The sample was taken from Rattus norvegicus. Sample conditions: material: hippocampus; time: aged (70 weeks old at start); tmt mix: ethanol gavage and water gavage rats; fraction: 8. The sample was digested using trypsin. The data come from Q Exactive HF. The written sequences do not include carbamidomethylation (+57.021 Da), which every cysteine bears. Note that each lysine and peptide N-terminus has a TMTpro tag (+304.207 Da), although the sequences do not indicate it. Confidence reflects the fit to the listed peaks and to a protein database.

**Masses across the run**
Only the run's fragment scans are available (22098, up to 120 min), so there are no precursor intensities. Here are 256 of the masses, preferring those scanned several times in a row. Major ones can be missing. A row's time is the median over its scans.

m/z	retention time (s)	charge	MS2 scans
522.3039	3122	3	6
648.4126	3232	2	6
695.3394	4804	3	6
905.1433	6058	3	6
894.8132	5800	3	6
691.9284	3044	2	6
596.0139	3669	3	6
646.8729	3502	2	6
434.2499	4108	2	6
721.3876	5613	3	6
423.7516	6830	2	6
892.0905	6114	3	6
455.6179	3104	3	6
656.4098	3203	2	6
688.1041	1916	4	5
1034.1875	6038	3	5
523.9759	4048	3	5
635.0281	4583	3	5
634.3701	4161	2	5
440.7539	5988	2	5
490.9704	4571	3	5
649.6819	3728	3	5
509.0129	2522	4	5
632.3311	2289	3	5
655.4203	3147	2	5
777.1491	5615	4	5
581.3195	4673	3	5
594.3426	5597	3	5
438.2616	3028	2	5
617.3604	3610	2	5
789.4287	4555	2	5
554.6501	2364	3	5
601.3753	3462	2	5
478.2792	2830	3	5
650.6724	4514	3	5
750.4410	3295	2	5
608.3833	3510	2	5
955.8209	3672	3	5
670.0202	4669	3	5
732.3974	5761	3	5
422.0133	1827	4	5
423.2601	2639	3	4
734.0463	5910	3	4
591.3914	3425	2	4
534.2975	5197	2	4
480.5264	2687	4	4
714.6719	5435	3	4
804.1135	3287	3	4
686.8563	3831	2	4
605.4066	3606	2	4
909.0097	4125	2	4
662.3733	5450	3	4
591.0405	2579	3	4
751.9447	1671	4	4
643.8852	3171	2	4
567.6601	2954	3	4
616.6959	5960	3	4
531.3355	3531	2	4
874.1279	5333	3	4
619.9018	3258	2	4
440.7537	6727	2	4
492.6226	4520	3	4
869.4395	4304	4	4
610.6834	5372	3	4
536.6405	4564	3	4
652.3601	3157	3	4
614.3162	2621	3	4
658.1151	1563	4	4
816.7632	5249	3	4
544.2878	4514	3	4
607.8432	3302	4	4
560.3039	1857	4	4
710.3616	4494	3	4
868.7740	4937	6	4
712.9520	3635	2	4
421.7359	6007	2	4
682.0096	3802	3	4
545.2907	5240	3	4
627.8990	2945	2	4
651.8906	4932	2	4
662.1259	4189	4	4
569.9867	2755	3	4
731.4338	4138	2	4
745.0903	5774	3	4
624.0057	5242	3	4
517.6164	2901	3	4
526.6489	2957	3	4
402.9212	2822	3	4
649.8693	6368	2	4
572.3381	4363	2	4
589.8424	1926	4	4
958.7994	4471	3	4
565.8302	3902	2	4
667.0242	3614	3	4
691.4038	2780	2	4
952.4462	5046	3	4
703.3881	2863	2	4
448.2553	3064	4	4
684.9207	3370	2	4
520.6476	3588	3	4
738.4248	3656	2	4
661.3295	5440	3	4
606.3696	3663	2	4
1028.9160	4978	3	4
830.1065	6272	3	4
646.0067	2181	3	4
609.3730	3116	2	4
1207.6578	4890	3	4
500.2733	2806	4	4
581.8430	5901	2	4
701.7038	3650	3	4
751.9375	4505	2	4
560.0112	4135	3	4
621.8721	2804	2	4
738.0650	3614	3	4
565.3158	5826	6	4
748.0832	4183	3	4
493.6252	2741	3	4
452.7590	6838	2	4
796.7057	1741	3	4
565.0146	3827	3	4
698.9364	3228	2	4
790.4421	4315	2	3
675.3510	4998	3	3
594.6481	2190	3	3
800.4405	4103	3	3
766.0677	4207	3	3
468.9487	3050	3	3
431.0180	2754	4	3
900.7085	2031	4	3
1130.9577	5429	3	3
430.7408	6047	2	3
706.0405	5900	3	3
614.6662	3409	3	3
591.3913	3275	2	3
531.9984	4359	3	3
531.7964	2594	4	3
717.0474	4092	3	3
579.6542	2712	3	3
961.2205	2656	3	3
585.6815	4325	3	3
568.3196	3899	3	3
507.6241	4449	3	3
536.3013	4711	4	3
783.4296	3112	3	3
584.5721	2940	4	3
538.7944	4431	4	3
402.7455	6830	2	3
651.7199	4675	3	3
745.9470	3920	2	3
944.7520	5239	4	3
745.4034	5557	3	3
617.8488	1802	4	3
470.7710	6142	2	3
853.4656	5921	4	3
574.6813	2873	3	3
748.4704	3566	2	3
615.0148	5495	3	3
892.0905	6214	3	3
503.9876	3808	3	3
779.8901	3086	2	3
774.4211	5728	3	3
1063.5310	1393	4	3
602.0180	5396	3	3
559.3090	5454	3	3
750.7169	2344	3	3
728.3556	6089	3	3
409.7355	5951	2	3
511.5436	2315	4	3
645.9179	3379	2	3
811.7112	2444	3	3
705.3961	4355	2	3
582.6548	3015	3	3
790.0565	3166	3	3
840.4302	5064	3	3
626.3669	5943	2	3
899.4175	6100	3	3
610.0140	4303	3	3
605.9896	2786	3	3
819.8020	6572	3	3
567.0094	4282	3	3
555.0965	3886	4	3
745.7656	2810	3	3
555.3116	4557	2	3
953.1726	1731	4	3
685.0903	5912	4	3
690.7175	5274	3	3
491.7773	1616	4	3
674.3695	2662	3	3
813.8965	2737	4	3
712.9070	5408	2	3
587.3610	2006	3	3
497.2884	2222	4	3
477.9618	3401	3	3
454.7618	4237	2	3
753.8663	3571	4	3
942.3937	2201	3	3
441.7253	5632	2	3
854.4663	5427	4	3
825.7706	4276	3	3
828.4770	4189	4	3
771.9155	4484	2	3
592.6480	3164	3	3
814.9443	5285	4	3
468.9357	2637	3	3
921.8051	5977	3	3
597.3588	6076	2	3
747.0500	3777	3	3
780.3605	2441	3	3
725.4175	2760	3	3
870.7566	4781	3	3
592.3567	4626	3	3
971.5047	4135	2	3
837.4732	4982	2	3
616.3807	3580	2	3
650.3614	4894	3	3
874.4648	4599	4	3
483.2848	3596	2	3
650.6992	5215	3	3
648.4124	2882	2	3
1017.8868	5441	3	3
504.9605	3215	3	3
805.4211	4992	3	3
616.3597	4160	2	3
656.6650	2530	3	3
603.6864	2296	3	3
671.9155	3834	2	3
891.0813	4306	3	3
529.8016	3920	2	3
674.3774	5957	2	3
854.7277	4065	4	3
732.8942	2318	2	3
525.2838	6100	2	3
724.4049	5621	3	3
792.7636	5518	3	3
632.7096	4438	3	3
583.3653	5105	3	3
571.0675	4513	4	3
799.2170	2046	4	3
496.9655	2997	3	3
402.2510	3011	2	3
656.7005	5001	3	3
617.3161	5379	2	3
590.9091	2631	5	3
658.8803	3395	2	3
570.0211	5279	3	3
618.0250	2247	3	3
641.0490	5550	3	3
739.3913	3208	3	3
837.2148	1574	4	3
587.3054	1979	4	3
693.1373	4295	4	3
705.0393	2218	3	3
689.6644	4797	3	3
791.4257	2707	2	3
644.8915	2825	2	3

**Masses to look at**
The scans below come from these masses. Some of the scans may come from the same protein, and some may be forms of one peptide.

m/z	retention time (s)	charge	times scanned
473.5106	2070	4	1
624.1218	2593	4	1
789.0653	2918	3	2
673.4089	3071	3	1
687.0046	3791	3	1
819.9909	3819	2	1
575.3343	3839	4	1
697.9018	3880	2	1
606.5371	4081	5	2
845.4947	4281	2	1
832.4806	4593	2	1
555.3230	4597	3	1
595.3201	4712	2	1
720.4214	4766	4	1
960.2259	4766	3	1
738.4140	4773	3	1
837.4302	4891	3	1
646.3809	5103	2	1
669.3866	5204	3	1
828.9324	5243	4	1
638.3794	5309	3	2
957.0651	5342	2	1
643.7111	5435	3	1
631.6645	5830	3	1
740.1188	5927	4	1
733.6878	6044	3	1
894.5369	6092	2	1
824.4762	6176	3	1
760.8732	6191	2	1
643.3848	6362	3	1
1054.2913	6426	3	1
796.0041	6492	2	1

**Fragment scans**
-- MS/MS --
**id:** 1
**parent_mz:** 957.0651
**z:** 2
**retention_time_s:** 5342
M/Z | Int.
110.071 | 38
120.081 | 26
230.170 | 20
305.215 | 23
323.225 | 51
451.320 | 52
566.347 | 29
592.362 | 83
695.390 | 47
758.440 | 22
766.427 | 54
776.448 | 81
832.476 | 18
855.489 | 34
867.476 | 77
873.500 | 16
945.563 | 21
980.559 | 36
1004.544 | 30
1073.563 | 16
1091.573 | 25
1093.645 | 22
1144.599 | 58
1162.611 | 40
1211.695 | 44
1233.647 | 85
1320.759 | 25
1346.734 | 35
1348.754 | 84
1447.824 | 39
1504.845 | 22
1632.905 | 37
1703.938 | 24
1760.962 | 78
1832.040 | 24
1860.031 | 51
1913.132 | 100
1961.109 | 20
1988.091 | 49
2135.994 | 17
Top hit: IDEAVLITW[+15.9949]TK - tentative, 40%
Source protein: Hexokinase-1 (Hk1, P05708), if the peptide is right
Fragment matches: y1 at 451.320, y4 at 855.489, b5 at 832.476, b6 at 945.563, precursor at 1913.132, cleaved tag at 305.215

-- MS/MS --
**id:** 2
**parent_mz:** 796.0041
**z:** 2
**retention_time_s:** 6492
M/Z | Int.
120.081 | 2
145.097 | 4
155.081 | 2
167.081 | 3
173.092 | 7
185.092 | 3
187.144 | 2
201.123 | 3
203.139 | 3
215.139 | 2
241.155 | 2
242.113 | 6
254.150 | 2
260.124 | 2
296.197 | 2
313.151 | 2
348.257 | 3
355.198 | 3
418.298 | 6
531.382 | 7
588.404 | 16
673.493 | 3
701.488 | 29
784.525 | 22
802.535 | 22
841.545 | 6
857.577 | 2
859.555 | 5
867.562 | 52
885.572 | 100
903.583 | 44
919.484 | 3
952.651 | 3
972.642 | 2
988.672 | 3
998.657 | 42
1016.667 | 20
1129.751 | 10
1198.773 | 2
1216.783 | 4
Top hit: LLGLTTILSATAL - confident, 99%
Source protein: Amine oxidase [flavin-containing] B (Maob, P19643)
Fragment matches: y2 at 203.139, b1 at 418.298, b2 at 531.382, b3 at 588.404, b4 at 701.488, b5 at 802.535, b6 at 903.583, b7 at 1016.667, b8 at 1129.751, b9 at 1216.783, b5-H2O at 784.525, b6-H2O at 885.572, b7-H2O at 998.657, b9-H2O at 1198.773, a4 at 673.493, a7 at 988.672, internal AT-CO at 145.097, internal AT-H2O at 155.081, internal AT at 173.092, internal LT-CO at 187.144, internal LS at 201.123, internal LT at 215.139, internal SAT-H2O at 242.113, internal SAT at 260.124

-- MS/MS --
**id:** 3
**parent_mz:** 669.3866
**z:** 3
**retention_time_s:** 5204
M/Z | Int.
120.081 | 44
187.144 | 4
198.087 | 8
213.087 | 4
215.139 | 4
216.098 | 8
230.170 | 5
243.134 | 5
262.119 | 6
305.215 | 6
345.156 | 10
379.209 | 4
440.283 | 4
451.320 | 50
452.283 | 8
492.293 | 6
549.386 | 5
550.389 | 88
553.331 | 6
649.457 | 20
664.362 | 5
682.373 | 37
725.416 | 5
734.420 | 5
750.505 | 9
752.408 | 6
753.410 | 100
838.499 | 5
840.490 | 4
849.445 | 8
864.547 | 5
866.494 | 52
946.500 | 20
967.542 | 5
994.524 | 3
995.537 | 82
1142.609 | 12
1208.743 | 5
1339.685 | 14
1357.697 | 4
Top hit: FTEALEFNTVVK - confident, 99%
Source protein: Leiomodin-1 (Lmod1, A0A0G2K0D3)
Fragment matches: y1 at 451.320, y2 at 550.389, y3 at 649.457, y4 at 750.505, y5 at 864.547, b1 at 452.283, b2 at 553.331, b3 at 682.373, b4 at 753.410, b5 at 866.494, b6 at 995.537, b7 at 1142.609, b9 at 1357.697, b3-H2O at 664.362, b9-H2O at 1339.685, a4 at 725.416, a5 at 838.499, a6 at 967.542, internal NT-H2O at 198.087, internal LE-CO at 215.139, internal NT at 216.098, internal LE at 243.134, internal FN at 262.119, imm(F) at 120.081, cleaved tag at 305.215

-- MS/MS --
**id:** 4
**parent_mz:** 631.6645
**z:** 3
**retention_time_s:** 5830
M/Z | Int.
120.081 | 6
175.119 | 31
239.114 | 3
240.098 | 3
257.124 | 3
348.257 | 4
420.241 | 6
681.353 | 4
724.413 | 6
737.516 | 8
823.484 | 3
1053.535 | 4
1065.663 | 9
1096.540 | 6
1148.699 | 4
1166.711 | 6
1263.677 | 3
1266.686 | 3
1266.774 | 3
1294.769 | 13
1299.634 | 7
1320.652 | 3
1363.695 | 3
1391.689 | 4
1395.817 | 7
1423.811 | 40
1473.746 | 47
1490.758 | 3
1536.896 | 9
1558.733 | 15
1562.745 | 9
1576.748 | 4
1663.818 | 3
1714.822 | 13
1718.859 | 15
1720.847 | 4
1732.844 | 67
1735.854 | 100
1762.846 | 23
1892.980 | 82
Top hit: not identified

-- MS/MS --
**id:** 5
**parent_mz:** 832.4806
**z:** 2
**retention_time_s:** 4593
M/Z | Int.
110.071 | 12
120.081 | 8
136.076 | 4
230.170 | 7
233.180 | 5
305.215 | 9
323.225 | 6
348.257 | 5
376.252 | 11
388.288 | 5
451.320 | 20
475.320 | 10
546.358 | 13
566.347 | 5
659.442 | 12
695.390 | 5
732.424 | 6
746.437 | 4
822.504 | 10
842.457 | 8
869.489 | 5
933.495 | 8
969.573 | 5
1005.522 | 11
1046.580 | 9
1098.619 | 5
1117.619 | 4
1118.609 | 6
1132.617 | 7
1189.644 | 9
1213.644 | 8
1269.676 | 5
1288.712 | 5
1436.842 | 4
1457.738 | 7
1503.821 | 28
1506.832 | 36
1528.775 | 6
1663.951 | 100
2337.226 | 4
Top hit: AVALYFEDK - confident, 99%
Source protein: Tripartite motif-containing 33 (Trim33, A0ABK0M0K4)
Fragment matches: y1 at 451.320, y2 at 566.347, y3 at 695.390, y4 at 842.457, y5 at 1005.522, y6 at 1118.609, y7 at 1189.644, y8 at 1288.712, b1 at 376.252, b2 at 475.320, b3 at 546.358, b4 at 659.442, b5 at 822.504, b6 at 969.573, b7 at 1098.619, b8 at 1213.644, a1 at 348.257, precursor at 1663.951, imm(F) at 120.081, imm(Y) at 136.076, cleaved tag at 305.215
Likely interfering peptide: VVQDLSGEHMGAVWTMK, 3+, precursor 832.78. Ions: b4 at 746.437, y4 at 869.489, b8 at 1132.617, b9 at 1269.676, b11 at 1457.738, b12 at 1528.775

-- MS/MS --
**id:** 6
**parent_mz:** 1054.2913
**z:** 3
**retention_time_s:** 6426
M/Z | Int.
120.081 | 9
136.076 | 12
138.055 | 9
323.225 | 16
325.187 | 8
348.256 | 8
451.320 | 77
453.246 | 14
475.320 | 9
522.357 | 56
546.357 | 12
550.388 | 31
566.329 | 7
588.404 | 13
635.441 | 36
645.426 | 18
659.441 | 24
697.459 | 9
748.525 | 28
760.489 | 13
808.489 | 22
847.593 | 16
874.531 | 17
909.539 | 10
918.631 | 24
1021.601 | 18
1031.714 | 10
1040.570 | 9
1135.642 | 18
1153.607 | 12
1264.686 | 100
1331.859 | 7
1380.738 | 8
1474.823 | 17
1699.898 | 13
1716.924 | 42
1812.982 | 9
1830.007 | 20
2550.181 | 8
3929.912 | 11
Top hit: AGLITNFNEPINQIATQIAVLIAK - confident, 99%
Source protein: Importin N-terminal domain-containing protein (Ipo11, A0ABK0LEZ4)
Fragment matches: y1 at 451.320, y2 at 522.357, y3 at 635.441, y4 at 748.525, y5 at 847.593, y6 at 918.631, y7 at 1031.714, y10 at 1331.859, b3 at 546.357, b4 at 659.441, b5 at 760.489, b6 at 874.531, b7 at 1021.601, b8 at 1135.642, b9 at 1264.686, b11 at 1474.823, b13 at 1716.924, b14 at 1830.007, b13-NH3 at 1699.898, b14-NH3 at 1812.982, a1 at 348.256, internal PIN at 325.187, internal PINQ at 453.246, internal PINQI at 566.329, imm(F) at 120.081

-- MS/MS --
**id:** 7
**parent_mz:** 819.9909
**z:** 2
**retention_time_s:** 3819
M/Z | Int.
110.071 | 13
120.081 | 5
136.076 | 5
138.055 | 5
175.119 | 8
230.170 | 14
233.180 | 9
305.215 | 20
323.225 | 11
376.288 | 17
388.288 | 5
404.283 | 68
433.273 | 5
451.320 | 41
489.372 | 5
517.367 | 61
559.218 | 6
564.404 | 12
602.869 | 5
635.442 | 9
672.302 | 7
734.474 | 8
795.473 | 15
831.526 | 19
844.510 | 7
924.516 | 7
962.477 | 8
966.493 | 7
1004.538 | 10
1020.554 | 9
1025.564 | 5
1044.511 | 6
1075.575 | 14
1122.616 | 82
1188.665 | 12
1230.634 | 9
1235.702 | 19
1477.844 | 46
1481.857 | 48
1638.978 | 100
Top hit: VIPTECAIK - confident, 99%
Source protein: Serine/threonine-protein kinase RIO3 (Riok3, D3ZND9)
Fragment matches: y1 at 451.320, y2 at 564.404, y3 at 635.442, y4 at 795.473, y5 at 924.516, y6 at 1025.564, y7 at 1122.616, y8 at 1235.702, b1 at 404.283, b2 at 517.367, b5 at 844.510, b6 at 1004.538, b7 at 1075.575, b8 at 1188.665, a1 at 376.288, a2 at 489.372, precursor at 1638.978, internal PTECA at 559.218, internal PTECAI at 672.302, cleaved tag at 305.215

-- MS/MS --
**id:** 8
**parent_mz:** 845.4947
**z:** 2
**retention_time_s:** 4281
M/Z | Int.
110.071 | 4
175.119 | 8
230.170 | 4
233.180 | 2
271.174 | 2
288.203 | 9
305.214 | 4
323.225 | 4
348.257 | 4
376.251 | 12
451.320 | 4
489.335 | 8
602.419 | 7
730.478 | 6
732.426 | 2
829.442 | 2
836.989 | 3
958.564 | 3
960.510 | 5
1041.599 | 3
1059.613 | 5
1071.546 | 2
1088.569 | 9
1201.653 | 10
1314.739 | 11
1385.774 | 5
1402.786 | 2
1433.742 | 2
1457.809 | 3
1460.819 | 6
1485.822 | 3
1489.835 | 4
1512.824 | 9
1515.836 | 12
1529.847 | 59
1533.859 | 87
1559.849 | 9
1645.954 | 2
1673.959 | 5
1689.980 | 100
Top hit: ALLQNNTLTELR - confident, 99%
Source protein: Leiomodin-1 (Lmod1, A0A0G2K0D3)
Fragment matches: y1 at 175.119, y2 at 288.203, y6 at 732.426, y8 at 960.510, y9 at 1088.569, y10 at 1201.653, y11 at 1314.739, b1 at 376.251, b2 at 489.335, b3 at 602.419, b4 at 730.478, b6 at 958.564, b7 at 1059.613, b10 at 1402.786, y2-NH3 at 271.174, y7-NH3 at 829.442, y9-NH3 at 1071.546, b7-H2O at 1041.599, a1 at 348.257, precursor-NH3 2+ at 836.989, precursor at 1689.980, cleaved tag at 305.214

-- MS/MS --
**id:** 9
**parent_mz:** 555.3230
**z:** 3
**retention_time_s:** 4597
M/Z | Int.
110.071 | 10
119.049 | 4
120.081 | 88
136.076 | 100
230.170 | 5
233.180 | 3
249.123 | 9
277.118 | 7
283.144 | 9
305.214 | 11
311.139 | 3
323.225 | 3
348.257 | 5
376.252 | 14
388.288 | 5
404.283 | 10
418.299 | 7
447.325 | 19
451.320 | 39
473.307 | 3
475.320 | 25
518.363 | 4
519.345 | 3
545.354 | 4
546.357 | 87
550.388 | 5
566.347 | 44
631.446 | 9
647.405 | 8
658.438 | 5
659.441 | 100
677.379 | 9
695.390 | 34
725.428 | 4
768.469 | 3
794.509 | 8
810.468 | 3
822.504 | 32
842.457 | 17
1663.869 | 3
Same neutral mass as scan 5, at another charge and at about the same time. Recurring here: scan 5's b2, b3, b4, b5, y1, y2, y3 and y4.
Top hit: AVALYFEDK - confident, 99%
Source protein: Tripartite motif-containing 33 (Trim33, A0ABK0M0K4)
Fragment matches: y1 at 451.320, y2 at 566.347, y3 at 695.390, y4 at 842.457, b1 at 376.252, b2 at 475.320, b3 at 546.357, b4 at 659.441, b5 at 822.504, y3-H2O at 677.379, a1 at 348.257, a2 at 447.325, a3 at 518.363, a4 at 631.446, a5 at 794.509, internal FE-CO at 249.123, internal FE at 277.118, internal YF-CO at 283.144, internal YF at 311.139, imm(F) at 120.081, imm(Y) at 136.076, cleaved tag at 305.214

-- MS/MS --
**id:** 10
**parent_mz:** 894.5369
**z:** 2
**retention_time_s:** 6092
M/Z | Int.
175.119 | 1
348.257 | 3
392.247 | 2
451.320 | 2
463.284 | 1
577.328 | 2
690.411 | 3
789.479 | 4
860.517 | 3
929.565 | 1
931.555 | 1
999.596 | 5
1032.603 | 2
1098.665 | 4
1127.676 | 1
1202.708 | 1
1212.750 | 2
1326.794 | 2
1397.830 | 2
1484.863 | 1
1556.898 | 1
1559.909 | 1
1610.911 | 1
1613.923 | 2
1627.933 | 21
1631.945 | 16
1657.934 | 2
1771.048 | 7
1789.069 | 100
Top hit: SANLVAATLGAILNR - confident, 99%
Source protein: Hexokinase-1 (Hk1, P05708)
Fragment matches: y1 at 175.119, y10 at 999.596, y11 at 1098.665, b1 at 392.247, b2 at 463.284, b3 at 577.328, b4 at 690.411, b5 at 789.479, b6 at 860.517, b7 at 931.555, b8 at 1032.603, b10 at 1202.708, b9-H2O at 1127.676

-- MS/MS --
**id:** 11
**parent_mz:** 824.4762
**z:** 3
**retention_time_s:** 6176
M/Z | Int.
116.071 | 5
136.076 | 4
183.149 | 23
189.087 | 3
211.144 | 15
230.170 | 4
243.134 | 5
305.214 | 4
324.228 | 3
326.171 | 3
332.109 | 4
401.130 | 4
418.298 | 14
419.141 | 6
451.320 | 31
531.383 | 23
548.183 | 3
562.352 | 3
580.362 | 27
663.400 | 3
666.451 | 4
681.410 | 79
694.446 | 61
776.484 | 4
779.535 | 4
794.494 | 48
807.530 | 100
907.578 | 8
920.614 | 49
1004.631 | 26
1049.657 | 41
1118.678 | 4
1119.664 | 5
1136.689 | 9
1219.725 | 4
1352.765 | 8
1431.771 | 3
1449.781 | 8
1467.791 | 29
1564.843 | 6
Top hit: LLYLLESTDDPIITEK - confident, 99%
Source protein: Armadillo repeat-containing protein 10 (Armc10, B1WBW4)
Fragment matches: y1 at 451.320, y2 at 580.362, y3 at 681.410, y4 at 794.494, y5 at 907.578, y6 at 1004.631, y7 at 1119.664, b1 at 418.298, b2 at 531.383, b3 at 694.446, b4 at 807.530, b5 at 920.614, b6 at 1049.657, b7 at 1136.689, b9 at 1352.765, b10 at 1467.791, b11 at 1564.843, y2-H2O at 562.352, y3-H2O at 663.400, y4-H2O at 776.484, b7-H2O at 1118.678, b8-H2O at 1219.725, b10-H2O at 1449.781, a3 at 666.451, a4 at 779.535, internal PI-CO at 183.149, internal ST at 189.087, internal PI at 211.144, internal LE at 243.134, internal PII at 324.228, internal DPI at 326.171, internal TDD at 332.109, internal STDD at 419.141, imm(Y) at 136.076, cleaved tag at 305.214

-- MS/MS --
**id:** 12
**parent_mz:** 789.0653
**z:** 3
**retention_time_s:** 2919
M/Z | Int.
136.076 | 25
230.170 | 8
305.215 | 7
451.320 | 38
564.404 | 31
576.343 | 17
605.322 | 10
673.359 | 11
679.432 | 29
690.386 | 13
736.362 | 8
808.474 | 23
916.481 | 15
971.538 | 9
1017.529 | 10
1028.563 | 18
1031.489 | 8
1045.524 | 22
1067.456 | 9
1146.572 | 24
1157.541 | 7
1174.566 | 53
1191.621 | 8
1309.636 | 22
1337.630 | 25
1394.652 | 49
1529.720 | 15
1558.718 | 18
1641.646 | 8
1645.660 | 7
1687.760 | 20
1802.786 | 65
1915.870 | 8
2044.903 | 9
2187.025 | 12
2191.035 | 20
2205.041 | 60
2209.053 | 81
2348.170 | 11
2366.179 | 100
Top hit: RDNPEEEYGYEDLK - confident, 99%
Source protein: HBS1-like protein (Hbs1l, Q6AXM7)
Fragment matches: y1 at 451.320, y2 at 564.404, y3 at 679.432, y4 at 808.474, y5 at 971.538, y6 at 1028.563, y7 at 1191.621, b2 at 576.343, b3 at 690.386, b5 at 916.481, b6 at 1045.524, b7 at 1174.566, b8 at 1337.630, b9 at 1394.652, b3-NH3 at 673.359, b7-NH3 at 1157.541, a6 at 1017.529, a7 at 1146.572, a8 at 1309.636, imm(Y) at 136.076, cleaved tag at 305.215

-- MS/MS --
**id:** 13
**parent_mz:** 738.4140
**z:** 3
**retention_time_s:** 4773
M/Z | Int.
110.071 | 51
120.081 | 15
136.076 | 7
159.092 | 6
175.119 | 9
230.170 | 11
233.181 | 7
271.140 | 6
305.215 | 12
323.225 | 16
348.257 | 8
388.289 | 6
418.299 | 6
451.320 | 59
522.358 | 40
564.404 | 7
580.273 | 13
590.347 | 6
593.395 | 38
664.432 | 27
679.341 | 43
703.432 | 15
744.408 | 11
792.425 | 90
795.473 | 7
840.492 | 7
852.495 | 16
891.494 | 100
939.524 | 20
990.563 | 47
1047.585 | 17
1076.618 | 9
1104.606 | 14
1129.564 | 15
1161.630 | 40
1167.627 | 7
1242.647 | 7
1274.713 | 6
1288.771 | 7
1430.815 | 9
Top hit: CDVIVVGGGISGMAAAK - confident, 99%
Source protein: Amine oxidase [flavin-containing] B (Maob, P19643)
Fragment matches: y1 at 451.320, y2 at 522.358, y3 at 593.395, y4 at 664.432, y5 at 795.473, y6 at 852.495, y7 at 939.524, b2 at 580.273, b3 at 679.341, b4 at 792.425, b5 at 891.494, b6 at 990.563, b7 at 1047.585, b8 at 1104.606, b9 at 1161.630, b10 at 1274.713, a8 at 1076.618, internal VGGG at 271.140, cleaved tag at 305.215

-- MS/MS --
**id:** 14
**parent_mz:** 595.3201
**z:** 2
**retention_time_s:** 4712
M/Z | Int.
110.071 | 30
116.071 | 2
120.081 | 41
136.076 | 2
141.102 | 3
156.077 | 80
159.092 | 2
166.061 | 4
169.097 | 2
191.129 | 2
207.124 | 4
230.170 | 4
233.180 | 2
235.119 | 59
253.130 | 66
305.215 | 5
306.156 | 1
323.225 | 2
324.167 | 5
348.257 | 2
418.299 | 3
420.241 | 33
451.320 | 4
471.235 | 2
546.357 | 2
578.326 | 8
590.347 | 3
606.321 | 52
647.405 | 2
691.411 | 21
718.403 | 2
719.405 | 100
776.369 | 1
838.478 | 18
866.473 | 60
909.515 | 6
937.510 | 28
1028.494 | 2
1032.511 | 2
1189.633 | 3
Top hit: DWLFAPH - confident, 99%
Source protein: 26S proteasome non-ATPase regulatory subunit 6 (Psmd6, Q6PCT9)
Fragment matches: y1 at 156.077, y2 at 253.130, y3 at 324.167, y4 at 471.235, b1 at 420.241, b2 at 606.321, b3 at 719.405, b4 at 866.473, b5 at 937.510, y2-H2O at 235.119, y3-H2O at 306.156, a2 at 578.326, a3 at 691.411, a4 at 838.478, a5 at 909.515, precursor at 1189.633, internal AP-CO at 141.102, internal AP at 169.097, imm(H) at 110.071, imm(F) at 120.081, imm(W) at 159.092, cleaved tag at 305.215

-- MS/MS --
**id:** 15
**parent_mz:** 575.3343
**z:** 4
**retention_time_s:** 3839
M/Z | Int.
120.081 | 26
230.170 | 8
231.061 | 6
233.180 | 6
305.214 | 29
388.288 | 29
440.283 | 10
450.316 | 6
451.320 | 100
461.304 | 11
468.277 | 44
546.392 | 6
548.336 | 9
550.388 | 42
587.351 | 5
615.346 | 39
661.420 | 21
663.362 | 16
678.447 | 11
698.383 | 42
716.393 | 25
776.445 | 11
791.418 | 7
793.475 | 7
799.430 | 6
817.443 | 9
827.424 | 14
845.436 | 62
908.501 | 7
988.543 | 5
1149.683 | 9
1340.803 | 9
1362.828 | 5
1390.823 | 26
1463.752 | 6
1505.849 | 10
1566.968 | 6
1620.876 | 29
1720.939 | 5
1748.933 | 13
Top hit: YFTELKDDQVK - confident, 99%
Source protein: Hexokinase-1 (Hk1, P05708)
Fragment matches: y1 at 451.320, y2 at 550.388, y3 at 678.447, y4 at 793.475, y5 at 908.501, y6 at 1340.803, b1 at 468.277, b2 at 615.346, b3 at 716.393, b4 at 845.436, b6 at 1390.823, b7 at 1505.849, b8 at 1620.876, b9 at 1748.933, y3-NH3 at 661.420, y4-NH3 at 776.445, b3-H2O at 698.383, b4-H2O at 827.424, a1 at 440.283, a2 at 587.351, a4 at 817.443, a6 at 1362.828, a9 at 1720.939, internal DD at 231.061, internal LK at 546.392, internal KD at 548.336, internal KDD at 663.362, internal KDDQ at 791.418, imm(F) at 120.081, cleaved tag at 305.214

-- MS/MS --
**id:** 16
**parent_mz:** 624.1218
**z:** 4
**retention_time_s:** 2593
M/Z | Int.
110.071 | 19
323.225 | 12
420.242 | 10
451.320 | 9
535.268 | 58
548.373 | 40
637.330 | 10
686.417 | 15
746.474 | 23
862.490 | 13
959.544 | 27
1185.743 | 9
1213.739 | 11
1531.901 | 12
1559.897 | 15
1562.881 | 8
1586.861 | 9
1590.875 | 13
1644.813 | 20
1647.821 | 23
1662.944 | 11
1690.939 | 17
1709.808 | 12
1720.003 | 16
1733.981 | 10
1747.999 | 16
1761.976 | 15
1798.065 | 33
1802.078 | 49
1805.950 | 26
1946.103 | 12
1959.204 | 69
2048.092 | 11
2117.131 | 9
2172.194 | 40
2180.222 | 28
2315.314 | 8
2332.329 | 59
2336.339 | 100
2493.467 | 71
Top hit: DDPYRPAKPVPTPK - fairly confident, 90%
Source protein: Serine/threonine-protein kinase RIO3 (Riok3, D3ZND9)
Fragment matches: y1 at 451.320, y2 at 548.373, y4 at 746.474, y12 at 1959.204, b1 at 420.242, b2 at 535.268, b10 at 1747.999, b12 at 1946.103, a10 at 1720.003, precursor at 2493.467

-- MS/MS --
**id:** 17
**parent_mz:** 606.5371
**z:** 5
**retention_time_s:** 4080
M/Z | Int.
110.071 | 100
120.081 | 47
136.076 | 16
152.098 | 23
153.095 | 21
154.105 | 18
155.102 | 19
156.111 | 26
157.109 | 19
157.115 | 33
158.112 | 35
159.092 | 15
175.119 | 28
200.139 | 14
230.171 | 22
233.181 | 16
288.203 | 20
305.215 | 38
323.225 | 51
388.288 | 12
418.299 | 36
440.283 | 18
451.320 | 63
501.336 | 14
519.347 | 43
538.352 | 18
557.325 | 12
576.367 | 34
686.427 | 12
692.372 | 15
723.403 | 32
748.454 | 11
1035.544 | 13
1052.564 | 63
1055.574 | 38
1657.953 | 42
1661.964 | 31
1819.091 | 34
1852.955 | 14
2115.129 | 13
Top hit: no peptide assigned

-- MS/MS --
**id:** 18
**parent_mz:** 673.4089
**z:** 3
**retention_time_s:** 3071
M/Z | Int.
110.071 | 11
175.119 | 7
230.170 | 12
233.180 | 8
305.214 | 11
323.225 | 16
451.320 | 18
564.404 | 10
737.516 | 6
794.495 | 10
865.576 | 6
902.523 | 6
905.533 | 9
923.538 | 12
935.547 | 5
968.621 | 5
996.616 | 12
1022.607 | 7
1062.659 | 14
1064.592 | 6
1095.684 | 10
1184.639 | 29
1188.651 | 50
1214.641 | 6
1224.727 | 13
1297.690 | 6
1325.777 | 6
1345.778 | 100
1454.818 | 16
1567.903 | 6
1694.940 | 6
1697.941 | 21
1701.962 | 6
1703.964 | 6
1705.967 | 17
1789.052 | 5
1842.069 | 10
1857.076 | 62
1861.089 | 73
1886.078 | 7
Top hit: not identified

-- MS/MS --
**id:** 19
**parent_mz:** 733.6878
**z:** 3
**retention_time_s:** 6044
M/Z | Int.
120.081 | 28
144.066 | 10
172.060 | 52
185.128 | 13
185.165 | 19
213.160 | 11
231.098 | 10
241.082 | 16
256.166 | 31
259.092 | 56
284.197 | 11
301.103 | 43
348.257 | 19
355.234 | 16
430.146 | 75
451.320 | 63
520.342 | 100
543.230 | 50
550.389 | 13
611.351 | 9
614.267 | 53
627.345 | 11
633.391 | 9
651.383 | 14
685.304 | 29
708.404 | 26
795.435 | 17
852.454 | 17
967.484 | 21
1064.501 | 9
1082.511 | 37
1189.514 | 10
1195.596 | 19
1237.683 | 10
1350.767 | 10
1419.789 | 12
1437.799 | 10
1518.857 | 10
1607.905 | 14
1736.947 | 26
Top hit: not identified

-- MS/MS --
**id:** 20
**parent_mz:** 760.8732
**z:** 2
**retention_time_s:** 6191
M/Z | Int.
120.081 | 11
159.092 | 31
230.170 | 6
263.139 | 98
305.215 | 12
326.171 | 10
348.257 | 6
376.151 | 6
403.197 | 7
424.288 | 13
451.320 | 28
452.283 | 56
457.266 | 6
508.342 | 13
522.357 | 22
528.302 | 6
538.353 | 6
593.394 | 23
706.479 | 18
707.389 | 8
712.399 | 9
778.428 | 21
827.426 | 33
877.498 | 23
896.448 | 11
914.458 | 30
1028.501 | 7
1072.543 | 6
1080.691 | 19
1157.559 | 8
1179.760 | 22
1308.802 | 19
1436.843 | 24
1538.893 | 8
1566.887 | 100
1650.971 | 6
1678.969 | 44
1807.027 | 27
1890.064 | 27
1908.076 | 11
Top hit: FPYDSWGTPF - confident, 99%
Source protein: mitogen-activated protein kinase kinase (Map2k6, A0ABK0M3C5)
Fragment matches: y2 at 263.139, b1 at 452.283, b3 at 712.399, b4 at 827.426, b5 at 914.458, b7 at 1157.559, y4-H2O at 403.197, b5-H2O at 896.448, a1 at 424.288, internal PYD at 376.151, imm(F) at 120.081, imm(W) at 159.092, cleaved tag at 305.215

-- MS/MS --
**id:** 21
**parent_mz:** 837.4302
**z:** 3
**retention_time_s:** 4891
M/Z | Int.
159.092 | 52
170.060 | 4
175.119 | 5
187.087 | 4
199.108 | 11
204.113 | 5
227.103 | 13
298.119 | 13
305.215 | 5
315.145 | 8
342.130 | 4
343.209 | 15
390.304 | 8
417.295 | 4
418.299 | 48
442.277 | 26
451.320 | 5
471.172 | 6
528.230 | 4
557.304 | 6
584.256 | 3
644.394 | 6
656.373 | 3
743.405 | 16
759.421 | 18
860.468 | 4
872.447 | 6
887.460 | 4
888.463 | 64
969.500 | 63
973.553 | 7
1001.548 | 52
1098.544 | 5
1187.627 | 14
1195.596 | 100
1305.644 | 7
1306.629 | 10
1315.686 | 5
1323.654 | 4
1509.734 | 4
Top hit: IPEDEIWQPEPESVDVPAR - confident, 99%
Source protein: Amine oxidase [flavin-containing] B (Maob, P19643)
Fragment matches: y1 at 175.119, y3 at 343.209, y4 at 442.277, y5 at 557.304, y6 at 656.373, y7 at 743.405, y8 at 872.447, y9 at 969.500, y10 at 1098.544, y11 at 1195.596, y12 at 1323.654, y13 at 1509.734, b1 at 418.299, b3 at 644.394, b4 at 759.421, b5 at 888.463, b6 at 1001.548, b7 at 1187.627, b8 at 1315.686, y12-H2O at 1305.644, y12-NH3 at 1306.629, a1 at 390.304, a5 at 860.468, a6 at 973.553, internal PE-CO at 199.108, internal PE at 227.103, internal WQ at 315.145, internal PED at 342.130, internal PEDE at 471.172, internal PESVD at 528.230, internal PEDEI at 584.256, imm(W) at 159.092, cleaved tag at 305.215

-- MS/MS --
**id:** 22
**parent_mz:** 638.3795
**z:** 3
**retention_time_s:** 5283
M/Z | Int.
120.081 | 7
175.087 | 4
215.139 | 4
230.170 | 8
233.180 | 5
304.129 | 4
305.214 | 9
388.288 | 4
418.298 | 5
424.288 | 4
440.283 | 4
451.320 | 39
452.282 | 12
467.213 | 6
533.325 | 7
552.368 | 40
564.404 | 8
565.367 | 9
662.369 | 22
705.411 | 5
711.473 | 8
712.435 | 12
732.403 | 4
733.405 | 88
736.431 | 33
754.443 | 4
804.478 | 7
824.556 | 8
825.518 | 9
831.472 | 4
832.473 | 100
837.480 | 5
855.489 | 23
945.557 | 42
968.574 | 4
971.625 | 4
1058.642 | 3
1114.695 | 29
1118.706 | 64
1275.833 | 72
Top hit: IDEAVLITW[+15.9949]TK - fairly confident, 90%
Source protein: Hexokinase-1 (Hk1, P05708)
Fragment matches: y1 at 451.320, y2 at 552.368, y3 at 754.443, y4 at 855.489, y5 at 968.574, b1 at 418.298, b2 at 533.325, b3 at 662.369, b4 at 733.405, b5 at 832.473, b6 at 945.557, b7 at 1058.642, y3-H2O at 736.431, y4-H2O at 837.480, a4 at 705.411, a5 at 804.478, internal IT at 215.139, internal TW[+15.9949] at 304.129, cleaved tag at 305.214

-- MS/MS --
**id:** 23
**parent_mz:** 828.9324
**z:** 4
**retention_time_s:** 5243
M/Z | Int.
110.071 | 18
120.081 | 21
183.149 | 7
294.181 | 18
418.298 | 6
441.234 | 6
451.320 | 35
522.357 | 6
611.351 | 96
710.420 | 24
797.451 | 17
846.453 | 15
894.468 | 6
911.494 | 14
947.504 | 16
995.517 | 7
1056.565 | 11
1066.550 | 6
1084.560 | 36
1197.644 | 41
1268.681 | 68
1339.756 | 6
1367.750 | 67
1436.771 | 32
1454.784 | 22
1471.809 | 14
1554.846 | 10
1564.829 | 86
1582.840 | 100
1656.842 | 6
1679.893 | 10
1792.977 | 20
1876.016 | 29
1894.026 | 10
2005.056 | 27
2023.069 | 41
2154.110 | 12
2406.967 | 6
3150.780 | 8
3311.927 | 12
Top hit: ISPEDTHLAVSQPLTEMFTNSVCK - confident, 99%
Source protein: Small glutamine-rich tetratricopeptide repeat-containing protein beta (Sgtb, Q80W98)
Fragment matches: y1 at 451.320, y2 at 611.351, y3 at 710.420, y4 at 797.451, y5 at 911.494, b1 at 418.298, b5 at 846.453, b6 at 947.504, b7 at 1084.560, b8 at 1197.644, b9 at 1268.681, b10 at 1367.750, b11 at 1454.784, b12 at 1582.840, b13 at 1679.893, b14 at 1792.977, b15 at 1894.026, b16 at 2023.069, b17 at 2154.110, y5-NH3 at 894.468, y6-NH3 at 995.517, b7-H2O at 1066.550, b11-H2O at 1436.771, b12-H2O at 1564.829, b15-H2O at 1876.016, b16-H2O at 2005.056, a7 at 1056.565, a10 at 1339.756, a12 at 1554.846, internal PLTE at 441.234, imm(H) at 110.071, imm(F) at 120.081

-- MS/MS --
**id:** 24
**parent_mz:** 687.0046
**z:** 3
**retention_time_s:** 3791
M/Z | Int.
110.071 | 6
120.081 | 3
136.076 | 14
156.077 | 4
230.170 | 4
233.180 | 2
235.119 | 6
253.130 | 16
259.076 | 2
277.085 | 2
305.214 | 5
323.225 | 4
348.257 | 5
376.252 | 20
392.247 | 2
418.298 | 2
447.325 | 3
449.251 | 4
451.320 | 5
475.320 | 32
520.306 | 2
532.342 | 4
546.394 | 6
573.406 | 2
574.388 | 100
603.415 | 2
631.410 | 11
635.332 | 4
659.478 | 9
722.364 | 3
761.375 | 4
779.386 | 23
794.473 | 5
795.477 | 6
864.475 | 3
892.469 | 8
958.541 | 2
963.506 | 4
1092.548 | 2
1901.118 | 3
Top hit: SQDSGIAEM[+15.9949]EELPVPH - confident, 99%
Source protein: Phytanoyl-CoA hydroxylase-interacting protein-like (Phyhipl, Q6AYN4)
Fragment matches: y1 at 156.077, y2 at 253.130, y4 at 449.251, b1 at 392.247, b2 at 520.306, b3 at 635.332, b4 at 722.364, b5 at 779.386, b6 at 892.469, b7 at 963.506, b8 at 1092.548, y2-H2O at 235.119, b5-H2O at 761.375, a6 at 864.475, imm(H) at 110.071, cleaved tag at 305.214

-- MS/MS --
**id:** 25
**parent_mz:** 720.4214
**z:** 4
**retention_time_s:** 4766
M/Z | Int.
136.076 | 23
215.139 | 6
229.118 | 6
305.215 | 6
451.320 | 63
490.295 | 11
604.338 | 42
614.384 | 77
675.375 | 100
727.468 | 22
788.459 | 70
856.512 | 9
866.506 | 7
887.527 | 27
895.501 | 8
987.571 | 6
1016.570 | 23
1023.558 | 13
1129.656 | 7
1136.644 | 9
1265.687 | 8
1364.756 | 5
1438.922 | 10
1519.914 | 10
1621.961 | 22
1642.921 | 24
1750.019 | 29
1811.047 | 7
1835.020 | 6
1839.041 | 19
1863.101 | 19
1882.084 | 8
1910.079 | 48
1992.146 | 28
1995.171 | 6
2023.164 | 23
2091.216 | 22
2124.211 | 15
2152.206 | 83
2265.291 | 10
Top hit: GQNALVELQTQRPVALELYK - confident, 99%
Source protein: HBS1-like protein (Hbs1l, Q6AXM7)
Fragment matches: y1 at 451.320, y2 at 614.384, y3 at 727.468, y4 at 856.512, y11 at 1621.961, y12 at 1750.019, y13 at 1863.101, y14 at 1992.146, y15 at 2091.216, b2 at 490.295, b3 at 604.338, b4 at 675.375, b5 at 788.459, b6 at 887.527, b7 at 1016.570, b8 at 1129.656, b12 at 1642.921, b14 at 1839.041, b15 at 1910.079, b16 at 2023.164, b17 at 2152.206, b18 at 2265.291, y12-H2O 2+ at 866.506, y14-H2O 2+ at 987.571, a14 at 1811.047, a15 at 1882.084, a16 at 1995.171, a17 at 2124.211, internal VE at 229.118, imm(Y) at 136.076, cleaved tag at 305.215

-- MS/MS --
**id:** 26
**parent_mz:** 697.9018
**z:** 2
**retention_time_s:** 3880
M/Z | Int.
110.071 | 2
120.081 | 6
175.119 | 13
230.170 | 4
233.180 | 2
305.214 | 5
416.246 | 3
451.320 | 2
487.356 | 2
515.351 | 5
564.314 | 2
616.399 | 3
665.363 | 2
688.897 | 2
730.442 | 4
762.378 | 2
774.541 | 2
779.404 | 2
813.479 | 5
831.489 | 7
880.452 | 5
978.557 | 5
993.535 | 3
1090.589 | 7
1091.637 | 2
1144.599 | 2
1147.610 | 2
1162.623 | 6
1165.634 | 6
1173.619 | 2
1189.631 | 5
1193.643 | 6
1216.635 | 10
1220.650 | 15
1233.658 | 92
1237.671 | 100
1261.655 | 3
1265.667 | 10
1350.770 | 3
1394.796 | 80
Top hit: PITNTFLER - confident, 99%
Source protein: Amine oxidase [flavin-containing] B (Maob, P19643)
Fragment matches: y1 at 175.119, y4 at 564.314, y5 at 665.363, y6 at 779.404, y7 at 880.452, y8 at 993.535, b2 at 515.351, b3 at 616.399, b4 at 730.442, b5 at 831.489, b6 at 978.557, b7 at 1091.637, y6-NH3 at 762.378, b5-H2O at 813.479, a2 at 487.356, precursor-H2O 2+ at 688.897, precursor at 1394.796, imm(F) at 120.081, cleaved tag at 305.214

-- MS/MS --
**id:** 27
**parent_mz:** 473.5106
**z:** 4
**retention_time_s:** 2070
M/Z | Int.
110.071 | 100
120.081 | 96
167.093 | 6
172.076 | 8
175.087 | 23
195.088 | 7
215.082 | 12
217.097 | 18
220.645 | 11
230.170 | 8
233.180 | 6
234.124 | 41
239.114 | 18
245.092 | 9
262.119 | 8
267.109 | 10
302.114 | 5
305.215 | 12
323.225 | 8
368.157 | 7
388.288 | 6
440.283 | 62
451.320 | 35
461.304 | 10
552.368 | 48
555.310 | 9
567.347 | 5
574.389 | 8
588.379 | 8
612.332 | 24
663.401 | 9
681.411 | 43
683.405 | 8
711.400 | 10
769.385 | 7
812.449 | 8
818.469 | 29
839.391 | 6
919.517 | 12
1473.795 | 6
Top hit: NFGSYVTHETK - confident, 99%
Source protein: Dynein light chain 1, cytoplasmic (Dynll1, P63170) (or a close relative)
Fragment matches: y1 at 451.320, y2 at 552.368, y3 at 681.411, y4 at 818.469, y5 at 919.517, y3-H2O at 663.401, internal TH at 239.114, internal HE at 267.109, internal THE at 368.157, imm(H) at 110.071, imm(F) at 120.081, cleaved tag at 305.215

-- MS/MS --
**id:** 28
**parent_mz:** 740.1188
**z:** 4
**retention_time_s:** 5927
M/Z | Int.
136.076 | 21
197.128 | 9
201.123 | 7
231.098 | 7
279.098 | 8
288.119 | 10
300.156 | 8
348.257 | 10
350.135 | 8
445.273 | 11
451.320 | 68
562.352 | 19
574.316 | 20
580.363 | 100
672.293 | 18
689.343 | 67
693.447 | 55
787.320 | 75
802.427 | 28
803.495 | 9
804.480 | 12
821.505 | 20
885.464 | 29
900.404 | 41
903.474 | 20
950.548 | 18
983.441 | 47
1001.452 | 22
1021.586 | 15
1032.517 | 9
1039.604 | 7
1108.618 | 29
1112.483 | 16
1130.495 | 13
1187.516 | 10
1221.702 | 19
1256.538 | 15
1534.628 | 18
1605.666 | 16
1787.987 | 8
Top hit: S[+79.9663]AEDLTEGSYDAILSAEQLEK - fairly confident, 95%
Source protein: Armadillo repeat-containing protein 10 (Armc10, B1WBW4)
Fragment matches: y1 at 451.320, y2 at 580.363, y3 at 693.447, y4 at 821.505, y5 at 950.548, y6 at 1021.586, y7 at 1108.618, y8 at 1221.702, b3 at 672.293, b4 at 787.320, b5 at 900.404, b6 at 1001.452, b7 at 1130.495, b8 at 1187.516, y2-H2O at 562.352, y4-H2O at 803.495, y4-NH3 at 804.480, b2-H3PO4 at 445.273, b3-H3PO4 at 574.316, b4-H3PO4 at 689.343, b5-H3PO4 at 802.427, b6-H3PO4 at 903.474, b6-H2O at 983.441, b7-H3PO4 at 1032.517, b7-H2O at 1112.483, b9-H2O at 1256.538, b11-H2O at 1534.628, b12-H2O at 1605.666, internal LS at 201.123, internal TE at 231.098, internal YD at 279.098, internal TEG at 288.119, internal DAI at 300.156, internal YDA at 350.135, imm(Y) at 136.076

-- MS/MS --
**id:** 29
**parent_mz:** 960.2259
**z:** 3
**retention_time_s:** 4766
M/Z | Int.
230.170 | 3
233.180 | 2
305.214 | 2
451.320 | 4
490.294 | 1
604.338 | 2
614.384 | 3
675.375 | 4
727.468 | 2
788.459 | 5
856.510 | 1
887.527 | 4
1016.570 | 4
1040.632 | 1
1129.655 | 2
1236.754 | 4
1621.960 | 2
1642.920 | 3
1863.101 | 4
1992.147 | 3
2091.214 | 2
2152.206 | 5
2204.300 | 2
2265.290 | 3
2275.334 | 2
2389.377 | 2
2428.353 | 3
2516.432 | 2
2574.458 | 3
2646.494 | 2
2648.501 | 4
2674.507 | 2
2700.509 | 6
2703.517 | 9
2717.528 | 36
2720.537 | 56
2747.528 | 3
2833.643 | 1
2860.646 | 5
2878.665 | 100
Same neutral mass as scan 25, in a different charge state and at about the same time. Recurring here: that scan's y1, y2, y3, y4, y11, y13, y14 and y15.
Top hit: GQNALVELQTQRPVALELYK - confident, 99%
Source protein: HBS1-like protein (Hbs1l, Q6AXM7)
Fragment matches: y1 at 451.320, y2 at 614.384, y3 at 727.468, y4 at 856.510, y6 at 1040.632, y8 at 1236.754, y11 at 1621.960, y13 at 1863.101, y14 at 1992.147, y15 at 2091.214, y16 at 2204.300, y17 at 2275.334, y18 at 2389.377, b2 at 490.294, b3 at 604.338, b4 at 675.375, b5 at 788.459, b6 at 887.527, b7 at 1016.570, b8 at 1129.655, b12 at 1642.920, b17 at 2152.206, b18 at 2265.290, b19 at 2428.353, precursor at 2878.665, cleaved tag at 305.214

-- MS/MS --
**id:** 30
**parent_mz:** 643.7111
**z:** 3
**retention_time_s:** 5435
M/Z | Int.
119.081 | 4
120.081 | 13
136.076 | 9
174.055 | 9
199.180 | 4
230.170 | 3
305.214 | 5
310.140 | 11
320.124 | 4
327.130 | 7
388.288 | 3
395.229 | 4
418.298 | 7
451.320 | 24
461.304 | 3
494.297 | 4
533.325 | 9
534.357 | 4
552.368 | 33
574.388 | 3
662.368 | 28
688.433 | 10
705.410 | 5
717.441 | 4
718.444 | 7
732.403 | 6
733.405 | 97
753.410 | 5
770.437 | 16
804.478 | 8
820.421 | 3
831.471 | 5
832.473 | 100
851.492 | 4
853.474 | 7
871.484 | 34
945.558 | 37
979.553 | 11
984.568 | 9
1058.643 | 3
Compared with scan 22, this peptide measures about 15.99 Da heavier. The peaks in common include that scan's b2, b3, b4, b5, b6, b7, y1 and y2. Shifted by that mass: that scan's y3 to 770.437, y4 to 871.484, y5 to 984.568.
Top hit: IDEAVLITW[+31.9898]TK - fairly confident, 90%
Source protein: Hexokinase-1 (Hk1, P05708)
Fragment matches: y1 at 451.320, y2 at 552.368, y3 at 770.437, y4 at 871.484, y5 at 984.568, b1 at 418.298, b2 at 533.325, b3 at 662.368, b4 at 733.405, b5 at 832.473, b6 at 945.558, b7 at 1058.643, y2-H2O at 534.357, y3-NH3 at 753.410, y4-H2O at 853.474, a4 at 705.410, a5 at 804.478, internal TW[+31.9898] at 320.124, cleaved tag at 305.214

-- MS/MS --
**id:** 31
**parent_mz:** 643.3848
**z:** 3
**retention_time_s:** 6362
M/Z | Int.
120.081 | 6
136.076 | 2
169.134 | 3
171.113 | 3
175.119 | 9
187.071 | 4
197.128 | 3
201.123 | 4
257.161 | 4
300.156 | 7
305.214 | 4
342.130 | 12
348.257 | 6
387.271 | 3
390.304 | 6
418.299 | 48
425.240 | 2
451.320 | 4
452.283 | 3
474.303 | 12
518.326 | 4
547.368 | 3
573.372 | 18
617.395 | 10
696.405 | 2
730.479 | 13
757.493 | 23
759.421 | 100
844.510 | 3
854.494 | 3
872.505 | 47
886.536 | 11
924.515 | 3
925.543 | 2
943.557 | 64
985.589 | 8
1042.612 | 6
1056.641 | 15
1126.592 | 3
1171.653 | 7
Top hit: IPEDILGEIAVSIVR - confident, 99%
Source protein: a variant or close relative of mitogen-activated protein kinase kinase (Map2k6, A0ABK0M3C5)
Fragment matches: y1 at 175.119, y3 at 387.271, y4 at 474.303, y5 at 573.372, y7 at 757.493, y8 at 886.536, y9 at 943.557, y10 at 1056.641, b1 at 418.299, b4 at 759.421, b5 at 872.505, b6 at 985.589, b7 at 1042.612, b8 at 1171.653, y2-NH3 at 257.161, y9-H2O at 925.543, b5-H2O at 854.494, a1 at 390.304, a5 at 844.510, internal LG at 171.113, internal GE at 187.071, internal SI at 201.123, internal LGE at 300.156, internal PED at 342.130, cleaved tag at 305.214

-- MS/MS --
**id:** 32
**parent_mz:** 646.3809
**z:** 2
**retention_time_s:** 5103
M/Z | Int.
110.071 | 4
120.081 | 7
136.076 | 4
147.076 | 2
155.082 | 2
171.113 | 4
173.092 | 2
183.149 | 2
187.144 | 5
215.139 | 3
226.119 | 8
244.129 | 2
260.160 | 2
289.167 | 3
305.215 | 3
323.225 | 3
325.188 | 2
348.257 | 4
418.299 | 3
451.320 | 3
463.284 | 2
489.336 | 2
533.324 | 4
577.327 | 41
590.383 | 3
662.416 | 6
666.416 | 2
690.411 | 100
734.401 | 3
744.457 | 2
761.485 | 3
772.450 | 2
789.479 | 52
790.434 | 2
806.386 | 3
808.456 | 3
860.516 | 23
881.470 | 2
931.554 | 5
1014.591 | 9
Compared with scan 10, the neutral mass is about 496.31 Da lighter. Recurring here: scan 10's b2, b3, b4, b5, b6 and b7.
Top hit: SANLVAATLGA - confident, 99%
Source protein: Hexokinase-1 (Hk1, P05708)
Fragment matches: y2 at 147.076, y3 at 260.160, b2 at 463.284, b3 at 577.327, b4 at 690.411, b5 at 789.479, b6 at 860.516, b7 at 931.554, b5-NH3 at 772.450, b8-H2O at 1014.591, a4 at 662.416, a5 at 761.485, internal AT-H2O at 155.082, internal VA at 171.113, internal AT at 173.092, internal TL-CO at 187.144, internal TL at 215.139, internal AAT-H2O at 226.119, internal AAT at 244.129, cleaved tag at 305.215

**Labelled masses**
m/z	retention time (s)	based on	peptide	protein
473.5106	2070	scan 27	NFGSYVTHETK	Dynll1 (or a close relative)
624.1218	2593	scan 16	DDPYRPAKPVPTPK	Riok3
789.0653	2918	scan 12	RDNPEEEYGYEDLK	Hbs1l
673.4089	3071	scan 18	unassigned	-
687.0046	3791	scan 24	SQDSGIAEM[+15.9949]EELPVPH	Phyhipl
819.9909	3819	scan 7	VIPTECAIK	Riok3
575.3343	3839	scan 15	YFTELKDDQVK	Hk1
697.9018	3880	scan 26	PITNTFLER	Maob
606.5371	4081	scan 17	unassigned	-
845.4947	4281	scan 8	ALLQNNTLTELR	Lmod1
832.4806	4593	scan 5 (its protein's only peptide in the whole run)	AVALYFEDK	Trim33 (rests on one peptide)
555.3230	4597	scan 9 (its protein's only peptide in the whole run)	AVALYFEDK	Trim33 (rests on one peptide)
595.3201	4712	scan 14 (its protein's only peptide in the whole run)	DWLFAPH	Psmd6 (rests on one peptide)
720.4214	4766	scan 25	GQNALVELQTQRPVALELYK	Hbs1l
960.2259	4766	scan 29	GQNALVELQTQRPVALELYK	Hbs1l
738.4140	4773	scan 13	CDVIVVGGGISGMAAAK	Maob
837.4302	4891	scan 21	IPEDEIWQPEPESVDVPAR	Maob
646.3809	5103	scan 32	SANLVAATLGA	Hk1
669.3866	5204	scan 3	FTEALEFNTVVK	Lmod1
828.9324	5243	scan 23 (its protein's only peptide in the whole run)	ISPEDTHLAVSQPLTEMFTNSVCK	Sgtb (rests on one peptide)
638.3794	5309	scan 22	IDEAVLITW[+15.9949]TK	Hk1
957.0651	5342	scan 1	IDEAVLITW[+15.9949]TK (only a guess)	Hk1, if the peptide is right
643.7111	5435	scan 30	IDEAVLITW[+31.9898]TK	Hk1
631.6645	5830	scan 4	unassigned	-
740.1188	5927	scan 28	S[+79.9663]AEDLTEGSYDAILSAEQLEK	Armc10
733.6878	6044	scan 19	unassigned	-
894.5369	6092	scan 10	SANLVAATLGAILNR	Hk1
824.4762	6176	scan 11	LLYLLESTDDPIITEK	Armc10
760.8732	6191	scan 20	FPYDSWGTPF	Map2k6
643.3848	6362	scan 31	IPEDILGEIAVSIVR	a variant or close relative of Map2k6
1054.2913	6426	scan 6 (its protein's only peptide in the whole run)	AGLITNFNEPINQIATQIAVLIAK	Ipo11 (rests on one peptide)
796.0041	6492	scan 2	LLGLTTILSATAL	Maob

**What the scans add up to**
- Scans 2, 13, 21 and 26: 4 peptides of Amine oxidase [flavin-containing] B (Maob, P19643). These scans cover residues 5-21, 457-484 and 495-507 of its 520 residues.
- Scans 3 and 8: 2 peptides of Leiomodin-1 (Lmod1, A0A0G2K0D3). These scans cover residues 346-357 and 405-416 of its 595 residues.
- Scans 7 and 16: 2 peptides of Serine/threonine-protein kinase RIO3 (Riok3, D3ZND9). These scans cover residues 139-152 and 282-290 of its 529 residues.
- Scans 10, 15, 22, 30 and 32: 4 peptides of Hexokinase-1 (Hk1, P05708). These scans cover residues 10-20, 163-173 and 382-396 of its 918 residues. Scan 1 may belong here too.
- Scans 11 and 28: 2 peptides of Armadillo repeat-containing protein 10 (Armc10, B1WBW4). These scans cover residues 43-79 of its 306 residues.
- Scans 12, 25 and 29: 2 peptides of HBS1-like protein (Hbs1l, Q6AXM7). These scans cover residues 45-58 and 633-652 of its 679 residues.
- Scans 20 and 31: 2 peptides of mitogen-activated protein kinase kinase (Map2k6, A0ABK0M3C5) or of its close relatives.